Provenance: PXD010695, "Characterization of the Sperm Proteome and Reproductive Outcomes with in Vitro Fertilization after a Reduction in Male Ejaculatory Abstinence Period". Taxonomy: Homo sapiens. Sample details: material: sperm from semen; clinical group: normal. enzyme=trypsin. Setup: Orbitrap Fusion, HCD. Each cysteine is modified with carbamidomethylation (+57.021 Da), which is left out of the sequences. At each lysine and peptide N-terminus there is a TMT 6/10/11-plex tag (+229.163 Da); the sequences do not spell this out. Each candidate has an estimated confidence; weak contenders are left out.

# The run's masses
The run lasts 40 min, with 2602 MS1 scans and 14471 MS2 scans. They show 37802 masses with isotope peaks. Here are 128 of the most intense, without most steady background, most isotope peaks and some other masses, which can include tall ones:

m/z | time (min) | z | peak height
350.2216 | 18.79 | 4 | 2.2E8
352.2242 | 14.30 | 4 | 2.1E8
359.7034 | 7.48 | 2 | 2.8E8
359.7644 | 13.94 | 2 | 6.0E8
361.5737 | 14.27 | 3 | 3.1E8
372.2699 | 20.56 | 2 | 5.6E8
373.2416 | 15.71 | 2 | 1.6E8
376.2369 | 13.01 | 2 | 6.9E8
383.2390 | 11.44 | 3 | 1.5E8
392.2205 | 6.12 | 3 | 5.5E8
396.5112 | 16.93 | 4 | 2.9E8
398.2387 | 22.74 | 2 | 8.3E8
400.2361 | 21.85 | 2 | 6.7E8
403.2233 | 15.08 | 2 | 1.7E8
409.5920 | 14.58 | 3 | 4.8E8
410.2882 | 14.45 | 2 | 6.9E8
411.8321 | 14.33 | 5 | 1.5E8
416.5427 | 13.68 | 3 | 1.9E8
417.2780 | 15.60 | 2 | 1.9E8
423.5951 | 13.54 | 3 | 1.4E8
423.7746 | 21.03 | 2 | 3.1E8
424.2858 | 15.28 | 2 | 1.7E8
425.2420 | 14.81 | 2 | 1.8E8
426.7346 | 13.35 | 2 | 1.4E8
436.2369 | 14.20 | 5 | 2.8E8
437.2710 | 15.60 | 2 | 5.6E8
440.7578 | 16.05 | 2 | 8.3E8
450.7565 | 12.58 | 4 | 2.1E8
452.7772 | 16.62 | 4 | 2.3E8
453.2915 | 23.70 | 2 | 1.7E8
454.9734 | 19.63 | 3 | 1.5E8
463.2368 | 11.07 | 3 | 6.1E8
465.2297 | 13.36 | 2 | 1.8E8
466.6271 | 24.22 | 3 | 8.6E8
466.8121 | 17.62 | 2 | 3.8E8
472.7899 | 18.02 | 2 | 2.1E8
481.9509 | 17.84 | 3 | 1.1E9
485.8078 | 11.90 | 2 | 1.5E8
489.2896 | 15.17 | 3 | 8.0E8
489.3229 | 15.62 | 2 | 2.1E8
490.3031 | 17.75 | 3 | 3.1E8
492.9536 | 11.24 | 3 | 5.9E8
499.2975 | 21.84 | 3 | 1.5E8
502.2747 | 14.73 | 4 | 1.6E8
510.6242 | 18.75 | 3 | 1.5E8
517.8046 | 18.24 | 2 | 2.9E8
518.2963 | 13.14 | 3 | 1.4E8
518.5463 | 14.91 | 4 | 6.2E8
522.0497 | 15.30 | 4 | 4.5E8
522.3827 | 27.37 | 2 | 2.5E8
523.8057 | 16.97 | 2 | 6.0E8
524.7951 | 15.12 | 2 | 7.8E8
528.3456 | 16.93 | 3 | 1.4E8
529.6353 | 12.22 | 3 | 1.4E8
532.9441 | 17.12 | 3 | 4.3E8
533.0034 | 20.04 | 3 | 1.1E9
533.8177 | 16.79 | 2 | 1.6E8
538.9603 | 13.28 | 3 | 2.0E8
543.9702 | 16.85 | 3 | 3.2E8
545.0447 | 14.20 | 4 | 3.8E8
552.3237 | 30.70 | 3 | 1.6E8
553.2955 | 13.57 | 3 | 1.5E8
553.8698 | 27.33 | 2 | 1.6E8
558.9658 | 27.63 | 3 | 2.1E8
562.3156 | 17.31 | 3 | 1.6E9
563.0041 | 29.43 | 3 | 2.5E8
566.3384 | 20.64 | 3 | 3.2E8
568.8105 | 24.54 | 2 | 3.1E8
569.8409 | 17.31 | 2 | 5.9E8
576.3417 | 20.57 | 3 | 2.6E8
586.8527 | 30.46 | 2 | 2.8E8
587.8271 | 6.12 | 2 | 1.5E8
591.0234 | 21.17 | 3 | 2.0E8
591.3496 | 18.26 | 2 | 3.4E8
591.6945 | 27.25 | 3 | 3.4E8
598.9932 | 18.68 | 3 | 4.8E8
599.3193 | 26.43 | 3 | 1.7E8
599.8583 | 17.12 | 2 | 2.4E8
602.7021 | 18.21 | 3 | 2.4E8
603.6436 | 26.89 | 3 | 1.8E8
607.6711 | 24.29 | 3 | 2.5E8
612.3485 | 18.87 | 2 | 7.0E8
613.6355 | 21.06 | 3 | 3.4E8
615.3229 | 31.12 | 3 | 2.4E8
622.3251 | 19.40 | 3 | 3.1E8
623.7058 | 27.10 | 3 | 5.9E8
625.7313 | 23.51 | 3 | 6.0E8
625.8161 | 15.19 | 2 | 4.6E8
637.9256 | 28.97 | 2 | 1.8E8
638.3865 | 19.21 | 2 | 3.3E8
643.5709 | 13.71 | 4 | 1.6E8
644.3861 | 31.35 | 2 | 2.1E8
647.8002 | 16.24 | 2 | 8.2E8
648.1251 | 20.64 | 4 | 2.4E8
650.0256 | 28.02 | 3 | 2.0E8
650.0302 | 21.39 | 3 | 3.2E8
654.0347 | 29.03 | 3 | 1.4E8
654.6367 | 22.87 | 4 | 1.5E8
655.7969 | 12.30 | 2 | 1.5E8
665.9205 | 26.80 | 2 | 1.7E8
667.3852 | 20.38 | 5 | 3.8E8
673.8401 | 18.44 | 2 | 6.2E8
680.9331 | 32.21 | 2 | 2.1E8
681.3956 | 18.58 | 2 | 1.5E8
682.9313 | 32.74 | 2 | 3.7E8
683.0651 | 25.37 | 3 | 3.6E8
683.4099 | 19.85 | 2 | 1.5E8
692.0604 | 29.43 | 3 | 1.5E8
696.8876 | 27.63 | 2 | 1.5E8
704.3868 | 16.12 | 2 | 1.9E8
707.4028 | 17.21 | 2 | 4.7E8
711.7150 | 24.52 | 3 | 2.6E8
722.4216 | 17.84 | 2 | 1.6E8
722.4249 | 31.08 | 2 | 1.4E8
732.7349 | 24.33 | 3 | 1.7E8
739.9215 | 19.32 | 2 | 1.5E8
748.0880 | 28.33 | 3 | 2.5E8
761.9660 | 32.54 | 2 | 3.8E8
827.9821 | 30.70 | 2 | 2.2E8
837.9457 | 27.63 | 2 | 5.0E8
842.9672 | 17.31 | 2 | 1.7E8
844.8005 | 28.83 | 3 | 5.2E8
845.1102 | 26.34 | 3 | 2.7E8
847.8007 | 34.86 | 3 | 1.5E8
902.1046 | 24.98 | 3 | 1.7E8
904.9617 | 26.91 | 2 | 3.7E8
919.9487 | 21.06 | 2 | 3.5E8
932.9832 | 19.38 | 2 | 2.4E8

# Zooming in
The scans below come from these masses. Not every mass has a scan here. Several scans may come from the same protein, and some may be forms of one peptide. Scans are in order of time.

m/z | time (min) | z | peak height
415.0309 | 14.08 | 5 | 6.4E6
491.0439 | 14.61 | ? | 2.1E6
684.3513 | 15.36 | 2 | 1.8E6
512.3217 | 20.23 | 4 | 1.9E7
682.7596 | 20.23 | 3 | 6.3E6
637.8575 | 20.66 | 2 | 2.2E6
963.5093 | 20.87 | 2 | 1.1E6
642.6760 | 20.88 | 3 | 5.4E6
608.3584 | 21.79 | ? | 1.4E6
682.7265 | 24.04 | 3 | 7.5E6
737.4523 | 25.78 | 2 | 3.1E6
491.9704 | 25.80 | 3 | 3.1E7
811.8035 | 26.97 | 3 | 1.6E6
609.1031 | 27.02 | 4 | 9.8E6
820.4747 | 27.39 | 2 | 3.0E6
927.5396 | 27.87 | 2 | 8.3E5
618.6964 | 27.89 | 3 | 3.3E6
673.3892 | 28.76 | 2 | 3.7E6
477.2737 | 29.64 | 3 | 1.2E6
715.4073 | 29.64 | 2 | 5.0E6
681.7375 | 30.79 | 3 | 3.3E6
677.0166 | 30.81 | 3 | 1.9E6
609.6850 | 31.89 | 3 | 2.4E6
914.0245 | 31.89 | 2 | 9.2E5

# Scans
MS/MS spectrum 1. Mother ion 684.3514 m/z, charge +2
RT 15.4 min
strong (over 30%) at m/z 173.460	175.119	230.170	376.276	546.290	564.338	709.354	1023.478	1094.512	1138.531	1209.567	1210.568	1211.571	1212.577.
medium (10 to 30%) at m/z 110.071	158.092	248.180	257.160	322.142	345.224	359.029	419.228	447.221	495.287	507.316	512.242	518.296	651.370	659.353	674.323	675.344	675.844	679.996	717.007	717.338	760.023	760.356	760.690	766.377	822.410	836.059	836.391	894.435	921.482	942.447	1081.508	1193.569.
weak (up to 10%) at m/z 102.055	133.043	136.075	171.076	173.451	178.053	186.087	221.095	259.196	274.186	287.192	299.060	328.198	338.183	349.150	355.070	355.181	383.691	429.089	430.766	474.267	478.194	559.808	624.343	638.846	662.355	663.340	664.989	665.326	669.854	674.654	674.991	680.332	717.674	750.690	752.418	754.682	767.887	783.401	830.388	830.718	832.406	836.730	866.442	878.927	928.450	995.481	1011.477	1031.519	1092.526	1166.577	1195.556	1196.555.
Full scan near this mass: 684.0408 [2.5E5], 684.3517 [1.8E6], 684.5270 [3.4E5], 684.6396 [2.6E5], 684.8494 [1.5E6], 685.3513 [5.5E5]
Annotated peaks:
102.06 imm(E)
133.04 imm(C(cam))
136.08 imm(Y)
158.09 y1-NH3
175.12 y1
230.17 intact tag
257.16 y2-NH3
259.20 a1
274.19 y2
287.19 b1
328.20 y3-NH3
345.22 y3
349.15 int YGQ
419.23 a2
447.22 b2
474.27 y4
478.19 int YGQE
518.30 a3
546.29 b3
659.35 y6
675.34 precursor-H2O²⁺
675.84 precursor-H2O²⁺ M+1
709.35 b4
766.38 b5
822.41 y7
866.44 a6
894.44 b6
921.48 y8
995.48 a7
1023.48 b7
1081.51 y9
1094.51 b8
Leading candidate: GCVYGQEAVR
Chance of being right: 99%
From: Fatty-acid amide hydrolase 1 (FAAH, O00519)

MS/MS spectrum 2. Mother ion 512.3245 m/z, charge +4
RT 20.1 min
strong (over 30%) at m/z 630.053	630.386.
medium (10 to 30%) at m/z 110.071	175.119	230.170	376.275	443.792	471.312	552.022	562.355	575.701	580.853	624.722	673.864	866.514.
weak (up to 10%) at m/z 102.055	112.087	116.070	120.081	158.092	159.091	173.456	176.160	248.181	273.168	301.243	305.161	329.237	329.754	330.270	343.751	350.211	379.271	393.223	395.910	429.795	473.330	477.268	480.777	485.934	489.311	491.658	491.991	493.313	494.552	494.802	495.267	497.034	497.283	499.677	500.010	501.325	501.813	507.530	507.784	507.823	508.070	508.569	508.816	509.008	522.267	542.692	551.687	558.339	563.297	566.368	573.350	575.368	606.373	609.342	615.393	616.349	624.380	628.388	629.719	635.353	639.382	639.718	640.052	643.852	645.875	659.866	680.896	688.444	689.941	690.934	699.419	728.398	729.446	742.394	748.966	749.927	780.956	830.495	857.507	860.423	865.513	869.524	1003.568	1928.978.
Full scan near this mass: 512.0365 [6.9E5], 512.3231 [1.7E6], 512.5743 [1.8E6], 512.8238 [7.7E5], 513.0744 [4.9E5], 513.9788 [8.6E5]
Annotated peaks:
102.06 imm(E)
112.09 imm(R-NH3)
120.08 imm(F)
158.09 y1-NH3
175.12 y1
230.17 intact tag
301.24 a1
305.16 y2-NH3
329.24 b1
343.75 b2²⁺
379.27 b3²⁺
393.22 y3
443.79 b4²⁺
471.31 b7³⁺
507.82 precursor-H2O⁴⁺
508.07 precursor-NH3⁴⁺
509.01 b8³⁺
522.27 y4
552.02 b9³⁺
573.35 y11³⁺
575.70 b10³⁺
580.85 y8²⁺
624.72 b11³⁺
635.35 y5
680.90 y10²⁺
Leading candidate: VKAEPAKIEAFR
Chance of being right: 99%
From: Phosphoglycerate kinase 1 (PGK1, P00558)

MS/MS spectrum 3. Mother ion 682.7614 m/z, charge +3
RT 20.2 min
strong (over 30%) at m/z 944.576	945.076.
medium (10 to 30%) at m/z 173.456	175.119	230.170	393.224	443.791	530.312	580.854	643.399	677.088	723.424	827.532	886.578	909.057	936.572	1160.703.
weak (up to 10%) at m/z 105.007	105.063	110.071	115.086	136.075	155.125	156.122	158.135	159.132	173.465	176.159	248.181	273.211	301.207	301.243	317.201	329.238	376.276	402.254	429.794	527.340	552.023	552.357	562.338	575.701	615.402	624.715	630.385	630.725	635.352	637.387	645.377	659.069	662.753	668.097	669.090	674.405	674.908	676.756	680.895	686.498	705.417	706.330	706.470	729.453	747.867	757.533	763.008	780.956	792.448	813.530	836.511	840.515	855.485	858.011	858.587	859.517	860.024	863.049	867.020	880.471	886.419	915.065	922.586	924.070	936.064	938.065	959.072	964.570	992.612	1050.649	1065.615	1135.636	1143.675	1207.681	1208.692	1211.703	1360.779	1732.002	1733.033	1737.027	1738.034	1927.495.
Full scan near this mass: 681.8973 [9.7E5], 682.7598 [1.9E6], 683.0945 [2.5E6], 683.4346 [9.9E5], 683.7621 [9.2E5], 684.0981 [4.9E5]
Same neutral mass as scan 2, in a different charge state and at about the same time. Recurring here: scan 2's b1, b4²⁺, y1, y3, y5, y8²⁺ and y10²⁺.
Annotated peaks:
175.12 y1
230.17 intact tag
301.24 a1
329.24 b1
393.22 y3
443.79 b4²⁺
580.85 y8²⁺
635.35 y5
645.38 y9²⁺
676.76 precursor-H2O³⁺
677.09 precursor-NH3³⁺
680.90 y10²⁺
686.50 b2
706.47 b7²⁺
757.53 b3
763.01 b8²⁺
827.53 b9²⁺
858.59 a4
859.52 y11²⁺
860.02 y11²⁺ M+1
863.05 b10²⁺
886.58 b4
936.57 b11²⁺
992.61 y6
1143.68 y8-NH3
1160.70 y8
1360.78 y10
Leading candidate: VKAEPAKIEAFR
Chance of being right: 99%
From: Phosphoglycerate kinase 1 (PGK1, P00558)

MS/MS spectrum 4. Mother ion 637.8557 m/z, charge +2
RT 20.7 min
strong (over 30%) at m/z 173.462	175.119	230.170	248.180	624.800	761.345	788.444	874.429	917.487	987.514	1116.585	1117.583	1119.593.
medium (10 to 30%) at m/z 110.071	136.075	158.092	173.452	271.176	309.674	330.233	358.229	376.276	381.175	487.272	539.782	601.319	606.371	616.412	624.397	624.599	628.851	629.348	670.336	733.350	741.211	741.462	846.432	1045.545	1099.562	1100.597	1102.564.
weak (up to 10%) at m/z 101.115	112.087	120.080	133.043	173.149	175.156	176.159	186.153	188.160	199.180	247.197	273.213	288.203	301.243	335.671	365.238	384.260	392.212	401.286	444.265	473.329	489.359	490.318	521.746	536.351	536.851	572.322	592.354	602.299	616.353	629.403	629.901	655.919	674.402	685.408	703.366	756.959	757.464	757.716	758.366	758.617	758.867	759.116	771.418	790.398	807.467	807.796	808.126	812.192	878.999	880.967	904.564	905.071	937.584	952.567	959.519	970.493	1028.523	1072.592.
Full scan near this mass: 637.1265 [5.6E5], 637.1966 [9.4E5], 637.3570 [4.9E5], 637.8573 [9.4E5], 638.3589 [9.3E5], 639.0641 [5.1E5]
Annotated peaks:
112.09 imm(R-NH3)
133.04 imm(C(cam))
158.09 y1-NH3
175.12 y1
230.17 intact tag
271.18 y2-NH3
288.20 y2
330.23 a1
358.23 b1
384.26 y3-NH3
401.29 y3
487.27 b2
601.32 b3
628.85 precursor-H2O²⁺
629.35 precursor-NH3²⁺
674.40 y5
733.35 a4
761.35 b4
771.42 y6-NH3
788.44 y6
846.43 a5
874.43 b5
917.49 y7
959.52 a6
970.49 b6-NH3
987.51 b6
1100.60 b7
Leading candidate: QENCILLR
Chance of being right: 99%
From: Intermembrane lipid transfer protein VPS13A (VPS13A, Q96RL7)

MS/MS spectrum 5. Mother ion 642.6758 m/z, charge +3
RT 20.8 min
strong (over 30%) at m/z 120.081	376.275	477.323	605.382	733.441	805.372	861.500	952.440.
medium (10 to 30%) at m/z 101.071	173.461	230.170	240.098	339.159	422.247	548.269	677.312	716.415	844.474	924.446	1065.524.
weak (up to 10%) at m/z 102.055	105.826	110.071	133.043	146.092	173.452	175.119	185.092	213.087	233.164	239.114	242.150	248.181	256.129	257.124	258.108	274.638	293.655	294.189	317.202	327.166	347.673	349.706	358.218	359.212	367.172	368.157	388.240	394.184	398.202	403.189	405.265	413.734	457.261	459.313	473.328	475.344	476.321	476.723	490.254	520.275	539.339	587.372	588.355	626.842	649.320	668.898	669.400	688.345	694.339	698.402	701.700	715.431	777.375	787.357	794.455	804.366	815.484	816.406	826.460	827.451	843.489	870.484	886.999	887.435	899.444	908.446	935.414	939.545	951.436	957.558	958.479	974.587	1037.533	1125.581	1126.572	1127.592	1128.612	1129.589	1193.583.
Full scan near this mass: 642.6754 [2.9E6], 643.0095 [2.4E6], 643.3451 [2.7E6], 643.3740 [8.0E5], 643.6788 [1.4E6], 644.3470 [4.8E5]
Annotated peaks:
101.07 imm(Q)
102.06 imm(E)
120.08 imm(F)
133.04 imm(C(cam))
230.17 intact tag
240.10 int EQ-H2O
242.15 int IQ
257.12 int QQ
258.11 int EQ
294.19 y3-H2O²⁺
317.20 b1
358.22 y4-H2O²⁺
376.28 y1
388.24 b2
422.25 y5-H2O²⁺
459.31 y2-H2O
477.32 y2
520.28 a3
548.27 b3
587.37 y3-H2O
588.36 y3-NH3
605.38 y3
649.32 a4
677.31 b4
715.43 y4-H2O
716.42 y4-NH3
733.44 y4
777.38 a5
787.36 b5-H2O
805.37 b5
843.49 y5-H2O
844.47 y5-NH3
861.50 y5
924.45 a6
935.41 b6-NH3
952.44 b6
957.56 y6-NH3
974.59 y6
1037.53 a7
1065.52 b7
1193.58 b8
Leading candidate: SACEQFIQQQTK
Chance of being right: 99%
From: Conserved oligomeric Golgi complex subunit 3 (COG3, Q96JB2)

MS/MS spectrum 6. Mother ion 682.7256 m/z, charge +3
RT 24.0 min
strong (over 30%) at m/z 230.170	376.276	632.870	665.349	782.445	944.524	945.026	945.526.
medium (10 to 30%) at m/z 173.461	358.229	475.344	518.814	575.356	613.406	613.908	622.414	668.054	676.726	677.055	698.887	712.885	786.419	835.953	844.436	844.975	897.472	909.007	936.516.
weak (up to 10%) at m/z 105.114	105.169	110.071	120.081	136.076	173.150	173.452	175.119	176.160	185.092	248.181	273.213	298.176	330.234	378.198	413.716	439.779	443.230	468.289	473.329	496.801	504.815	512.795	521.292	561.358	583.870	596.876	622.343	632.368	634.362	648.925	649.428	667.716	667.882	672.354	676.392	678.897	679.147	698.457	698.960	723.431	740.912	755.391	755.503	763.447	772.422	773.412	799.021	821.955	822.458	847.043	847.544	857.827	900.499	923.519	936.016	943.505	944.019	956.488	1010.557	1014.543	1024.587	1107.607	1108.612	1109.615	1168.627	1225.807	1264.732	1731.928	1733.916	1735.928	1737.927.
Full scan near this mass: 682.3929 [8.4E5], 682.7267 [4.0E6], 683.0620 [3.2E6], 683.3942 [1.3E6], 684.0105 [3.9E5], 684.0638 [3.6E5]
Annotated peaks:
120.08 imm(F)
136.08 imm(Y)
230.17 intact tag
330.23 a1
358.23 b1
376.28 y1
439.78 b3²⁺
468.29 b4²⁺
475.34 y2
518.81 b5²⁺
521.29 b2
575.36 b6²⁺
622.41 y3
632.87 b7²⁺
676.73 precursor-H2O³⁺
677.06 precursor-NH3³⁺
712.89 b8²⁺
763.45 y9²⁺
782.45 y4
786.42 b9²⁺
835.95 b10²⁺
844.98 y10²⁺
897.47 y5
1010.56 y6
1168.63 y8
1264.73 b7
Leading candidate: QYKGTLDCFVK
Chance of being right: 99%
From: ADP/ATP translocase 4 (SLC25A31, Q9H0C2)

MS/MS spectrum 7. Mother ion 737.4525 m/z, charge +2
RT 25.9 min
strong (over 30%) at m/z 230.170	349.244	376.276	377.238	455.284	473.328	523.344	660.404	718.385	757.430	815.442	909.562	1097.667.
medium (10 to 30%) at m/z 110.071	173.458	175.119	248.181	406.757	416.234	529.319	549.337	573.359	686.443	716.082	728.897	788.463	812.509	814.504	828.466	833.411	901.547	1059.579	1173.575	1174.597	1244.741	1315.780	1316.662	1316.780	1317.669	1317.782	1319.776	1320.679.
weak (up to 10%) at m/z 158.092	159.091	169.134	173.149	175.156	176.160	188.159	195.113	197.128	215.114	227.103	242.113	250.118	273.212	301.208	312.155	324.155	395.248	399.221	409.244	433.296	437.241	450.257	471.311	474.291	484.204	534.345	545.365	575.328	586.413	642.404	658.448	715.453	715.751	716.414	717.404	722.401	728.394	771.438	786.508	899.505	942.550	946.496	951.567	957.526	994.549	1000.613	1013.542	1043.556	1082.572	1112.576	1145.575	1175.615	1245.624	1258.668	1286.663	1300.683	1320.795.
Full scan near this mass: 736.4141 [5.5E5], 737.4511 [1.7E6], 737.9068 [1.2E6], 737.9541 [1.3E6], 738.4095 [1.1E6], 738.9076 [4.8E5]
Annotated peaks:
110.07 imm(H)
230.17 intact tag
349.24 a1
376.28 y1
377.24 b1
474.29 b2
523.34 y2
545.37 a3
549.34 y7²⁺
573.36 b3
575.33 int PVIQH
658.45 a4
660.40 y3
686.44 b4
722.40 int PVIQHF
771.44 y4-NH3
786.51 a5
788.46 y4
814.50 b5
901.55 y5
951.57 b6
1000.61 y6
1097.67 y7
Leading candidate: FPVIQHFK
Chance of being right: 99%
From: Serine/threonine-protein phosphatase 2A activator (PTPA, Q15257)

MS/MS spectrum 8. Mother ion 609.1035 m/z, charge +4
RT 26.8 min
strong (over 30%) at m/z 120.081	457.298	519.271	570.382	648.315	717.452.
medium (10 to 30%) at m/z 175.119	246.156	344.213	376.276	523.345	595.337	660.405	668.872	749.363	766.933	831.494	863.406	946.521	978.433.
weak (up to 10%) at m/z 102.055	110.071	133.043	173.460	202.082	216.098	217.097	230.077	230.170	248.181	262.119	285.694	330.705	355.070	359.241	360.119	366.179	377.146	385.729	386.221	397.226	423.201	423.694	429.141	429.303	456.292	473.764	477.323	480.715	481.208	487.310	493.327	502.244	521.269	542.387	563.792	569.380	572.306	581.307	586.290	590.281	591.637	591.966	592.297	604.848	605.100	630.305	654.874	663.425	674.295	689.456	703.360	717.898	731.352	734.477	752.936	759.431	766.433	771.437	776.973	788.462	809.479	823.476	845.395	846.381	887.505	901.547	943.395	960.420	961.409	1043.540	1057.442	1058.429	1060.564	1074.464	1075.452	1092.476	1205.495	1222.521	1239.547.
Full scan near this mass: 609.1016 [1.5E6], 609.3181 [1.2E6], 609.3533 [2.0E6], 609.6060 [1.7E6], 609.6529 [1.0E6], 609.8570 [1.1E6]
Against scan 7, this peptide measures about 959.49 Da heavier. The peaks in common include that scan's y1, y2, y3, y4 and y5.
Annotated peaks:
102.06 imm(E)
110.07 imm(H)
120.08 imm(F)
133.04 imm(C(cam))
230.17 intact tag
330.71 y3²⁺
376.28 y1
386.22 y4-NH3²⁺
523.35 y2
590.28 b3
595.34 b6²⁺
604.85 precursor-NH3⁴⁺
605.10 precursor-NH3⁴⁺ M+1
660.41 y3
668.87 b7²⁺
703.36 b4
766.93 b9²⁺
771.44 y4-NH3
788.46 y4
823.48 b10²⁺
887.51 b11²⁺
901.55 y5
Leading candidate: AECLEKFPVIQHFK
Chance of being right: 99%
From: Serine/threonine-protein phosphatase 2A activator (PTPA, Q15257)

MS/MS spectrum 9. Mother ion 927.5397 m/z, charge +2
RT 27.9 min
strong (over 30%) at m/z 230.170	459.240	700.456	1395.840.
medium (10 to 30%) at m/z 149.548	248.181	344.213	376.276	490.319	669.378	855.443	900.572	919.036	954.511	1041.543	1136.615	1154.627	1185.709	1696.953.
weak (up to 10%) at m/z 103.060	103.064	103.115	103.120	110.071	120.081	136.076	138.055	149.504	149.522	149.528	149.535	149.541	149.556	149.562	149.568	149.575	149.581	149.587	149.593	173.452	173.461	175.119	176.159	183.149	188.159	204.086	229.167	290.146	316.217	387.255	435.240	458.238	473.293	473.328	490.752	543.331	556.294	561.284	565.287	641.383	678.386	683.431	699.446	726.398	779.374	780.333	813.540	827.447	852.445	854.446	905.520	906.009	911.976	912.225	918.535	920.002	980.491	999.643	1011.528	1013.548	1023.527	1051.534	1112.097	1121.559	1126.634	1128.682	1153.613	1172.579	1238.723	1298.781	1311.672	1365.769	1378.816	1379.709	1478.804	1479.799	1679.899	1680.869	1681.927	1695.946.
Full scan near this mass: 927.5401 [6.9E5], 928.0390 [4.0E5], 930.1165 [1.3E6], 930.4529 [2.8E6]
Annotated peaks:
230.17 intact tag
316.22 a1
344.21 b1
376.28 y1
459.24 b2
473.29 y2-NH3
490.32 y2
556.29 b3
641.38 y10-NH3²⁺
669.38 b4
683.43 y4-NH3
700.46 y4
726.40 b5
813.54 y5
827.45 a6
855.44 b6
900.57 y6
918.54 precursor-H2O²⁺
919.04 precursor-NH3²⁺
954.51 b7
999.64 y7
1013.55 a8
1023.53 b8-H2O
1041.54 b8
1126.63 a9
1128.68 y8
1136.62 b9-H2O
1154.63 b9
1185.71 y9
1298.78 y10
1378.82 y11-NH3
1395.84 y11
1478.80 b12
1479.80 b12 M+1
Leading candidate: NDPIGEVSIPLNK
Chance of being right: 99%
From: Synaptotagmin-7 (SYT7, O43581)

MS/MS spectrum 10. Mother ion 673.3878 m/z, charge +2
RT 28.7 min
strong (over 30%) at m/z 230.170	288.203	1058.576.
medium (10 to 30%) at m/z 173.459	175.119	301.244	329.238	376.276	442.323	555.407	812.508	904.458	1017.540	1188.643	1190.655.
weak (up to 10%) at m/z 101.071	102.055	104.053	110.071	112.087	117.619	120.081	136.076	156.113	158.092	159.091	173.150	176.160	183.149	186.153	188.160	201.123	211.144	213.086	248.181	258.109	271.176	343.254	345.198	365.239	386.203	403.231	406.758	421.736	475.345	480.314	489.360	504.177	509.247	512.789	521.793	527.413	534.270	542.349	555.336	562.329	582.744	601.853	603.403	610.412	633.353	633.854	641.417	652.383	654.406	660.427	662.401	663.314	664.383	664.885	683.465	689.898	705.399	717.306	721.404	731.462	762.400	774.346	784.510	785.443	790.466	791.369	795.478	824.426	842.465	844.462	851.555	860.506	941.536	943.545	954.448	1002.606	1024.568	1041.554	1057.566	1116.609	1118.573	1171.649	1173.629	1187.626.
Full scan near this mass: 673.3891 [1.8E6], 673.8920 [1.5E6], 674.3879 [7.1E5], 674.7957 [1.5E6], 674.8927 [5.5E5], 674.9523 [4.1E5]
Annotated peaks:
101.07 imm(Q)
102.06 imm(E)
104.05 imm(M)
112.09 imm(R-NH3)
158.09 y1-NH3
175.12 y1
230.17 intact tag
258.11 int QE
271.18 y2-NH3
288.20 y2
301.24 a1
329.24 b1
386.20 y3-NH3
403.23 y3
442.32 b2
504.18 int QEMD
527.41 a3
534.27 y4
555.41 b3
663.31 y5
664.38 precursor-H2O²⁺
683.47 b4
774.35 y6-NH3
784.51 a5
791.37 y6
795.48 b5-NH3
812.51 b5
904.46 y7
943.55 b6
1017.54 y8
1041.55 b7-NH3
1058.58 b7
1171.65 b8
Leading candidate: VLIQEMDLR
Chance of being right: 99%
From: Intermembrane lipid transfer protein VPS13A (VPS13A, Q96RL7)

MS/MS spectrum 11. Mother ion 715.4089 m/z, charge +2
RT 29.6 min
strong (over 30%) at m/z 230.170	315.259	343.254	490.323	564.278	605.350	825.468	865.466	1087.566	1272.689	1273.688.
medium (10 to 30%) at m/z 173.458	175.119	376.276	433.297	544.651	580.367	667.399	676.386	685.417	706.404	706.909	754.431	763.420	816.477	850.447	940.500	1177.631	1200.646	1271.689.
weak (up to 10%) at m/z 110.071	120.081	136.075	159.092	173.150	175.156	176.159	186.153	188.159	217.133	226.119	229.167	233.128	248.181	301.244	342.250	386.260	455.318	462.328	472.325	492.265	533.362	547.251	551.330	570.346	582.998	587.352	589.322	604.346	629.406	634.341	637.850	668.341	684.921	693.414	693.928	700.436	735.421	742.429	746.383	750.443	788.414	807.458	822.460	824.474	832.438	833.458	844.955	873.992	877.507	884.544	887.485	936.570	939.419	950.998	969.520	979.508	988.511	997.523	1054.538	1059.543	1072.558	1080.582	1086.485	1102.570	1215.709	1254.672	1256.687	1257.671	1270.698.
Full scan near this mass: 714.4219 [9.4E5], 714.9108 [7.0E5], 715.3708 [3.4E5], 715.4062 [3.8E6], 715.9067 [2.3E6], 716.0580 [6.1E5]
Annotated peaks:
120.08 imm(F)
230.17 intact tag
315.26 a1
343.25 b1
376.28 y1
433.30 y2
462.33 a2
490.32 b2
580.37 y3
605.35 b3
667.40 y4
676.39 b4
706.40 precursor-H2O²⁺
706.91 precursor-H2O²⁺ M+1
735.42 a5
754.43 y5
763.42 b5
807.46 y6-H2O
822.46 a6
825.47 y6
832.44 b6-H2O
850.45 b6
940.50 y7
969.52 a7
979.51 b7-H2O
997.52 b7
1054.54 b8
1087.57 y8
Leading candidate: LFDASSFGK
Chance of being right: 99%
From: ADP/ATP translocase 4 (SLC25A31, Q9H0C2)
Probable second peptide in the scan: LFPYDPYER, 2+, precursor 714.87. Ions: y1 175.12, y4 564.28, b4 750.44, b5 865.47, y7 939.42, y8 1086.49

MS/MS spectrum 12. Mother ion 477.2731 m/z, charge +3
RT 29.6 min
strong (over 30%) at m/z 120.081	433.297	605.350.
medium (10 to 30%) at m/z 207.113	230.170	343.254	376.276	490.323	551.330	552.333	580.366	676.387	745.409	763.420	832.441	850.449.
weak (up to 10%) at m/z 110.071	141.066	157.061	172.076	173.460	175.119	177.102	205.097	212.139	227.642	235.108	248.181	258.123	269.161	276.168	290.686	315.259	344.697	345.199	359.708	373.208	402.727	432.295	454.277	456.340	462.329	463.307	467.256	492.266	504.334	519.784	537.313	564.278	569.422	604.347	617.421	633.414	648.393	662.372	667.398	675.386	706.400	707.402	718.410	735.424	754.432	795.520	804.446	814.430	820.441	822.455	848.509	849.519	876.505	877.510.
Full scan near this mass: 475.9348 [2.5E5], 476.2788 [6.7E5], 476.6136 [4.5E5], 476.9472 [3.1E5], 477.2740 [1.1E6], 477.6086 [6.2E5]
The same neutral mass as scan 11, in a different charge state and at about the same time. The peaks in common include that scan's b4, b5, b6, y1, y2, y3, y4 and y5.
Annotated peaks:
120.08 imm(F)
177.10 int FG-CO
205.10 int FG
207.11 int SF-CO
230.17 intact tag
235.11 int SF
290.69 y3²⁺
315.26 a1
343.25 b1
376.28 y1
433.30 y2
462.33 a2
490.32 b2
580.37 y3
605.35 b3
648.39 a4
667.40 y4
676.39 b4
735.42 a5
745.41 b5-H2O
754.43 y5
763.42 b5
822.46 a6
832.44 b6-H2O
850.45 b6
Leading candidate: LFDASSFGK
Chance of being right: 99%
From: ADP/ATP translocase 4 (SLC25A31, Q9H0C2)

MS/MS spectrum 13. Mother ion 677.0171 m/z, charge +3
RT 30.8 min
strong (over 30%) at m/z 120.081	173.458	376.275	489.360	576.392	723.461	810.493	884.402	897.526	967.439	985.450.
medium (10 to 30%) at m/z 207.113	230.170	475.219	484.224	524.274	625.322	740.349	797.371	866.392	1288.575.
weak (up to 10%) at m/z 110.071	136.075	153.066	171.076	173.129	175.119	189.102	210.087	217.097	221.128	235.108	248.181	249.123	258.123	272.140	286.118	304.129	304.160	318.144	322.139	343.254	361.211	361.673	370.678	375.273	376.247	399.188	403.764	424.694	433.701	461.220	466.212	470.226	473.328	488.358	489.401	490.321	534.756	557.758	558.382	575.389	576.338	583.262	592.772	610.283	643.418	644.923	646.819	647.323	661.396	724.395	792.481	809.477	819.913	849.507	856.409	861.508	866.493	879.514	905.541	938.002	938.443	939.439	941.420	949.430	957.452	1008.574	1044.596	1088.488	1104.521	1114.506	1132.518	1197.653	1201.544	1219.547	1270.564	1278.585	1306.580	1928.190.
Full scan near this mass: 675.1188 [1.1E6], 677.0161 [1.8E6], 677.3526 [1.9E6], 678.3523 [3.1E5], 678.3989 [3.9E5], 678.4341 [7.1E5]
Annotated peaks:
120.08 imm(F)
136.08 imm(Y)
207.11 int FS-CO
217.10 int FS-H2O
221.13 int TF-CO
230.17 intact tag
235.11 int FS
249.12 int TF
304.13 int FSS-H2O
322.14 int FSS
361.21 b1
376.28 y1
489.36 y2
524.27 b2
558.38 y3-H2O
576.39 y3
625.32 b3
723.46 y4
740.35 b4
792.48 y5-H2O
797.37 b5
810.49 y5
856.41 a6
866.39 b6-H2O
879.51 y6-H2O
884.40 b6
897.53 y6
957.45 a7
967.44 b7-H2O
985.45 b7
1044.60 y7
1104.52 a8
1114.51 b8-H2O
1132.52 b8
1201.54 b9-H2O
1219.55 b9
1278.59 a10
1288.58 b10-H2O
1306.58 b10
Leading candidate: MYTDGSTFSSFSLK
Chance of being right: 99%
From: Intermembrane lipid transfer protein VPS13A (VPS13A, Q96RL7)

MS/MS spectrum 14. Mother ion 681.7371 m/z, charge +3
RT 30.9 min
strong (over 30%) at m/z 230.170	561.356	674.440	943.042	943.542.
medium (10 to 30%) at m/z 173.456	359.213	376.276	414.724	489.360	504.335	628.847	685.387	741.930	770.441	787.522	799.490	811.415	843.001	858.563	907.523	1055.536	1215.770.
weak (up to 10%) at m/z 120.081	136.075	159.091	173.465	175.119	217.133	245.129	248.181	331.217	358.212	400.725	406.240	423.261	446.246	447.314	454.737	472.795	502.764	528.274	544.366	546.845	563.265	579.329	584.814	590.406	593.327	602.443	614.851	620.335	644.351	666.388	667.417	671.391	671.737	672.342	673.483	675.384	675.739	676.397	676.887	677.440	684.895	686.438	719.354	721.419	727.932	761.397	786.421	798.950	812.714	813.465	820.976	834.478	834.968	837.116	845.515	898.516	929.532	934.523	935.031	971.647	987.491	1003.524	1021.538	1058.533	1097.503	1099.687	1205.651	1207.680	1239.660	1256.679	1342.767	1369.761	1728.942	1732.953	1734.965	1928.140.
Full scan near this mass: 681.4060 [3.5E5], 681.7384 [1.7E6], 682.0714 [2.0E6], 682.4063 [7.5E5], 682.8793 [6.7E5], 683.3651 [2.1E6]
Annotated peaks:
120.08 imm(F)
217.13 int PF-CO
230.17 intact tag
245.13 int PF
331.22 a1
358.21 int PFL
359.21 b1
376.28 y1
414.72 b5²⁺
446.25 b2
447.31 y2
454.74 b6-NH3²⁺
504.34 y3
528.27 b7-NH3²⁺
561.36 y4
584.81 b8-NH3²⁺
593.33 b8²⁺
620.34 b9-NH3²⁺
628.85 b9²⁺
672.34 b4
674.44 y5
675.74 precursor-H2O³⁺
685.39 b10²⁺
686.44 y11²⁺
741.93 b11²⁺
770.44 b12²⁺
787.52 y6
798.95 b13²⁺
799.49 y13²⁺
811.42 b5-NH3
834.48 b14²⁺
843.00 y14²⁺
858.56 y7
971.65 y8
1055.54 b7-NH3
1215.77 y10
1239.66 b9-NH3
1256.68 b9
1369.76 b10
Leading candidate: ESPERPFLAILGGAK
Chance of being right: 99%
From: Phosphoglycerate kinase 1 (PGK1, P00558)

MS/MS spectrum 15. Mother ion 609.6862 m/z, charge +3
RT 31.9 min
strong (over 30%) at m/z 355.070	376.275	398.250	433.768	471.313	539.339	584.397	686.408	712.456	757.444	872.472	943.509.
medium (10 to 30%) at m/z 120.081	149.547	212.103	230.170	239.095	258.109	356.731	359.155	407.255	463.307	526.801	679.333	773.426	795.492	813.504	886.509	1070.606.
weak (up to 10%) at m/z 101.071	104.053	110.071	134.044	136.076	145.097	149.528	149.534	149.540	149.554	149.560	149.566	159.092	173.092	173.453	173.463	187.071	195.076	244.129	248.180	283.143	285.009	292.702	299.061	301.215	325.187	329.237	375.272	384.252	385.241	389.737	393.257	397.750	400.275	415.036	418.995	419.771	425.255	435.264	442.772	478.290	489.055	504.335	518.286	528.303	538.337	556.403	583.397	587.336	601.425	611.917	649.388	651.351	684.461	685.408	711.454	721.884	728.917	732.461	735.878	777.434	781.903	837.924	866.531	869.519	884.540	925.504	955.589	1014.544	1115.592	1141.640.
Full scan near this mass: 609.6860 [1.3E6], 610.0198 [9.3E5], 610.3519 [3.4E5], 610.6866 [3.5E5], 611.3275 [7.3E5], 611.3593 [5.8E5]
Annotated peaks:
101.07 imm(Q)
120.08 imm(F)
136.08 imm(Y)
145.10 int TA-CO
173.09 int TA
187.07 int AD
230.17 intact tag
244.13 int TAA
258.11 int AAD
329.24 b1
359.16 int TAAD
376.28 y1
400.28 b2
471.31 b3
539.34 y2
556.40 a4
584.40 b4
684.46 a5
686.41 y3
712.46 b5
757.44 y4
795.49 b6-H2O
813.50 b6
866.53 b7-H2O
872.47 y5
884.54 b7
925.50 y6-H2O
943.51 y6
1014.54 y7
1070.61 b9
1115.59 y8
1141.64 b10
Leading candidate: VAALQTAADAFYK
Chance of being right: 99%
From: Vacuolar protein sorting-associated protein 16 homolog (VPS16, Q9H269)

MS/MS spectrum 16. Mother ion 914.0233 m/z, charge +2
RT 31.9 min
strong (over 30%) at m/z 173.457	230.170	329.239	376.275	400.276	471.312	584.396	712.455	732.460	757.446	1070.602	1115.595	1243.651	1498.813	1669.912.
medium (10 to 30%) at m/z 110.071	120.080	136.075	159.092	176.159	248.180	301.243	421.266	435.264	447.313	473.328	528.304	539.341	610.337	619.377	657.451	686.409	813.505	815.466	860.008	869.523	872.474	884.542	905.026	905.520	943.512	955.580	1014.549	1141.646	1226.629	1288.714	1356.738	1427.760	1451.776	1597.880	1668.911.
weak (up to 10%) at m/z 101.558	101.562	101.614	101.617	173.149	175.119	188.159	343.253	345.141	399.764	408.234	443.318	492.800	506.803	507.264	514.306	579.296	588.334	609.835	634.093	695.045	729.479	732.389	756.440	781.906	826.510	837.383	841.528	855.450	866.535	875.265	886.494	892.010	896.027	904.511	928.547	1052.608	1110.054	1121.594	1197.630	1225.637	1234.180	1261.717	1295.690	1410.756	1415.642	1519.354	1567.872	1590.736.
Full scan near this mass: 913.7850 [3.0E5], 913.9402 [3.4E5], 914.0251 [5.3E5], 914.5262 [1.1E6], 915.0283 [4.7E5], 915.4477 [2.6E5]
Same neutral mass as scan 15, in a different charge state and at about the same time. Recurring here: that scan's y1, y2, y3, y4, y5, y6, y7 and y8.
Annotated peaks:
120.08 imm(F)
136.08 imm(Y)
230.17 intact tag
301.24 a1
329.24 b1
376.28 y1
400.28 b2
443.32 a3
471.31 b3
539.34 y2
584.40 b4
686.41 y3
712.46 b5
757.45 y4
813.51 b6
855.45 y5-NH3
866.54 b7-H2O
872.47 y5
884.54 b7
905.03 precursor-H2O²⁺
905.52 precursor-NH3²⁺
943.51 y6
955.58 b8
1014.55 y7
1070.60 b9
1115.60 y8
1141.65 b10
1225.64 y9-H2O
1226.63 y9-NH3
1243.65 y9
1288.71 b11
1356.74 y10
1410.76 y11-NH3
1451.78 b12
1498.81 y12
Leading candidate: VAALQTAADAFYK
Chance of being right: 99%
From: Vacuolar protein sorting-associated protein 16 homolog (VPS16, Q9H269)

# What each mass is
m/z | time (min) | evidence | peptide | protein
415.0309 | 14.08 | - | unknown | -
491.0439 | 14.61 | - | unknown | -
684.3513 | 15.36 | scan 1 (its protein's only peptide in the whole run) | GCVYGQEAVR | FAAH (rests on one peptide)
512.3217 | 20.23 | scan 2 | VKAEPAKIEAFR | PGK1
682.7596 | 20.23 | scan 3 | VKAEPAKIEAFR | PGK1
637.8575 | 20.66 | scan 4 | QENCILLR | VPS13A
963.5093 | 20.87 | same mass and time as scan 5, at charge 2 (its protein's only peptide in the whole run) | SACEQFIQQQTK | COG3 (rests on one peptide)
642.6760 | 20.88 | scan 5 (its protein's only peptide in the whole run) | SACEQFIQQQTK | COG3 (rests on one peptide)
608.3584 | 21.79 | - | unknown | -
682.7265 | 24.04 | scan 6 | QYKGTLDCFVK | SLC25A31
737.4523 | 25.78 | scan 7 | FPVIQHFK | PTPA
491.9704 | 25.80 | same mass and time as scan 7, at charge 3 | FPVIQHFK | PTPA
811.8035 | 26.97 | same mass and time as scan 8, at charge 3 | AECLEKFPVIQHFK | PTPA
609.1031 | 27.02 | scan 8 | AECLEKFPVIQHFK | PTPA
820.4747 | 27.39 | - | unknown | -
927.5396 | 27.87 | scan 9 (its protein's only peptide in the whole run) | NDPIGEVSIPLNK | SYT7 (rests on one peptide)
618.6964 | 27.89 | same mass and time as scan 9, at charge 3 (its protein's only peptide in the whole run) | NDPIGEVSIPLNK | SYT7 (rests on one peptide)
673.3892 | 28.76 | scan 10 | VLIQEMDLR | VPS13A
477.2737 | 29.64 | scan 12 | LFDASSFGK | SLC25A31
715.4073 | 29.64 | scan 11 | LFDASSFGK | SLC25A31
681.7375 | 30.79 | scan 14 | ESPERPFLAILGGAK | PGK1
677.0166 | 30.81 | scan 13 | MYTDGSTFSSFSLK | VPS13A
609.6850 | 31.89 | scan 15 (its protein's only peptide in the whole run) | VAALQTAADAFYK | VPS16 (rests on one peptide)
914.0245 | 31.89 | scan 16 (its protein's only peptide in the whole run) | VAALQTAADAFYK | VPS16 (rests on one peptide)

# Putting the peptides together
- Scans 2, 3 and 14: 2 peptides of Phosphoglycerate kinase 1 (PGK1, P00558). These scans cover residues 140-151 and 202-216 of its 417 residues.
- Scans 4, 10 and 13: 3 peptides of Intermembrane lipid transfer protein VPS13A (VPS13A, Q96RL7). These scans cover residues 1441-1454, 2374-2381 and 2706-2714 of its 3174 residues.
- Scans 6, 11 and 12: 2 peptides of ADP/ATP translocase 4 (SLC25A31, Q9H0C2). These scans cover residues 14-22 and 260-270 of its 315 residues.
- Scans 7 and 8: 2 peptides of Serine/threonine-protein phosphatase 2A activator (PTPA, Q15257). These scans cover residues 332-345 of its 358 residues.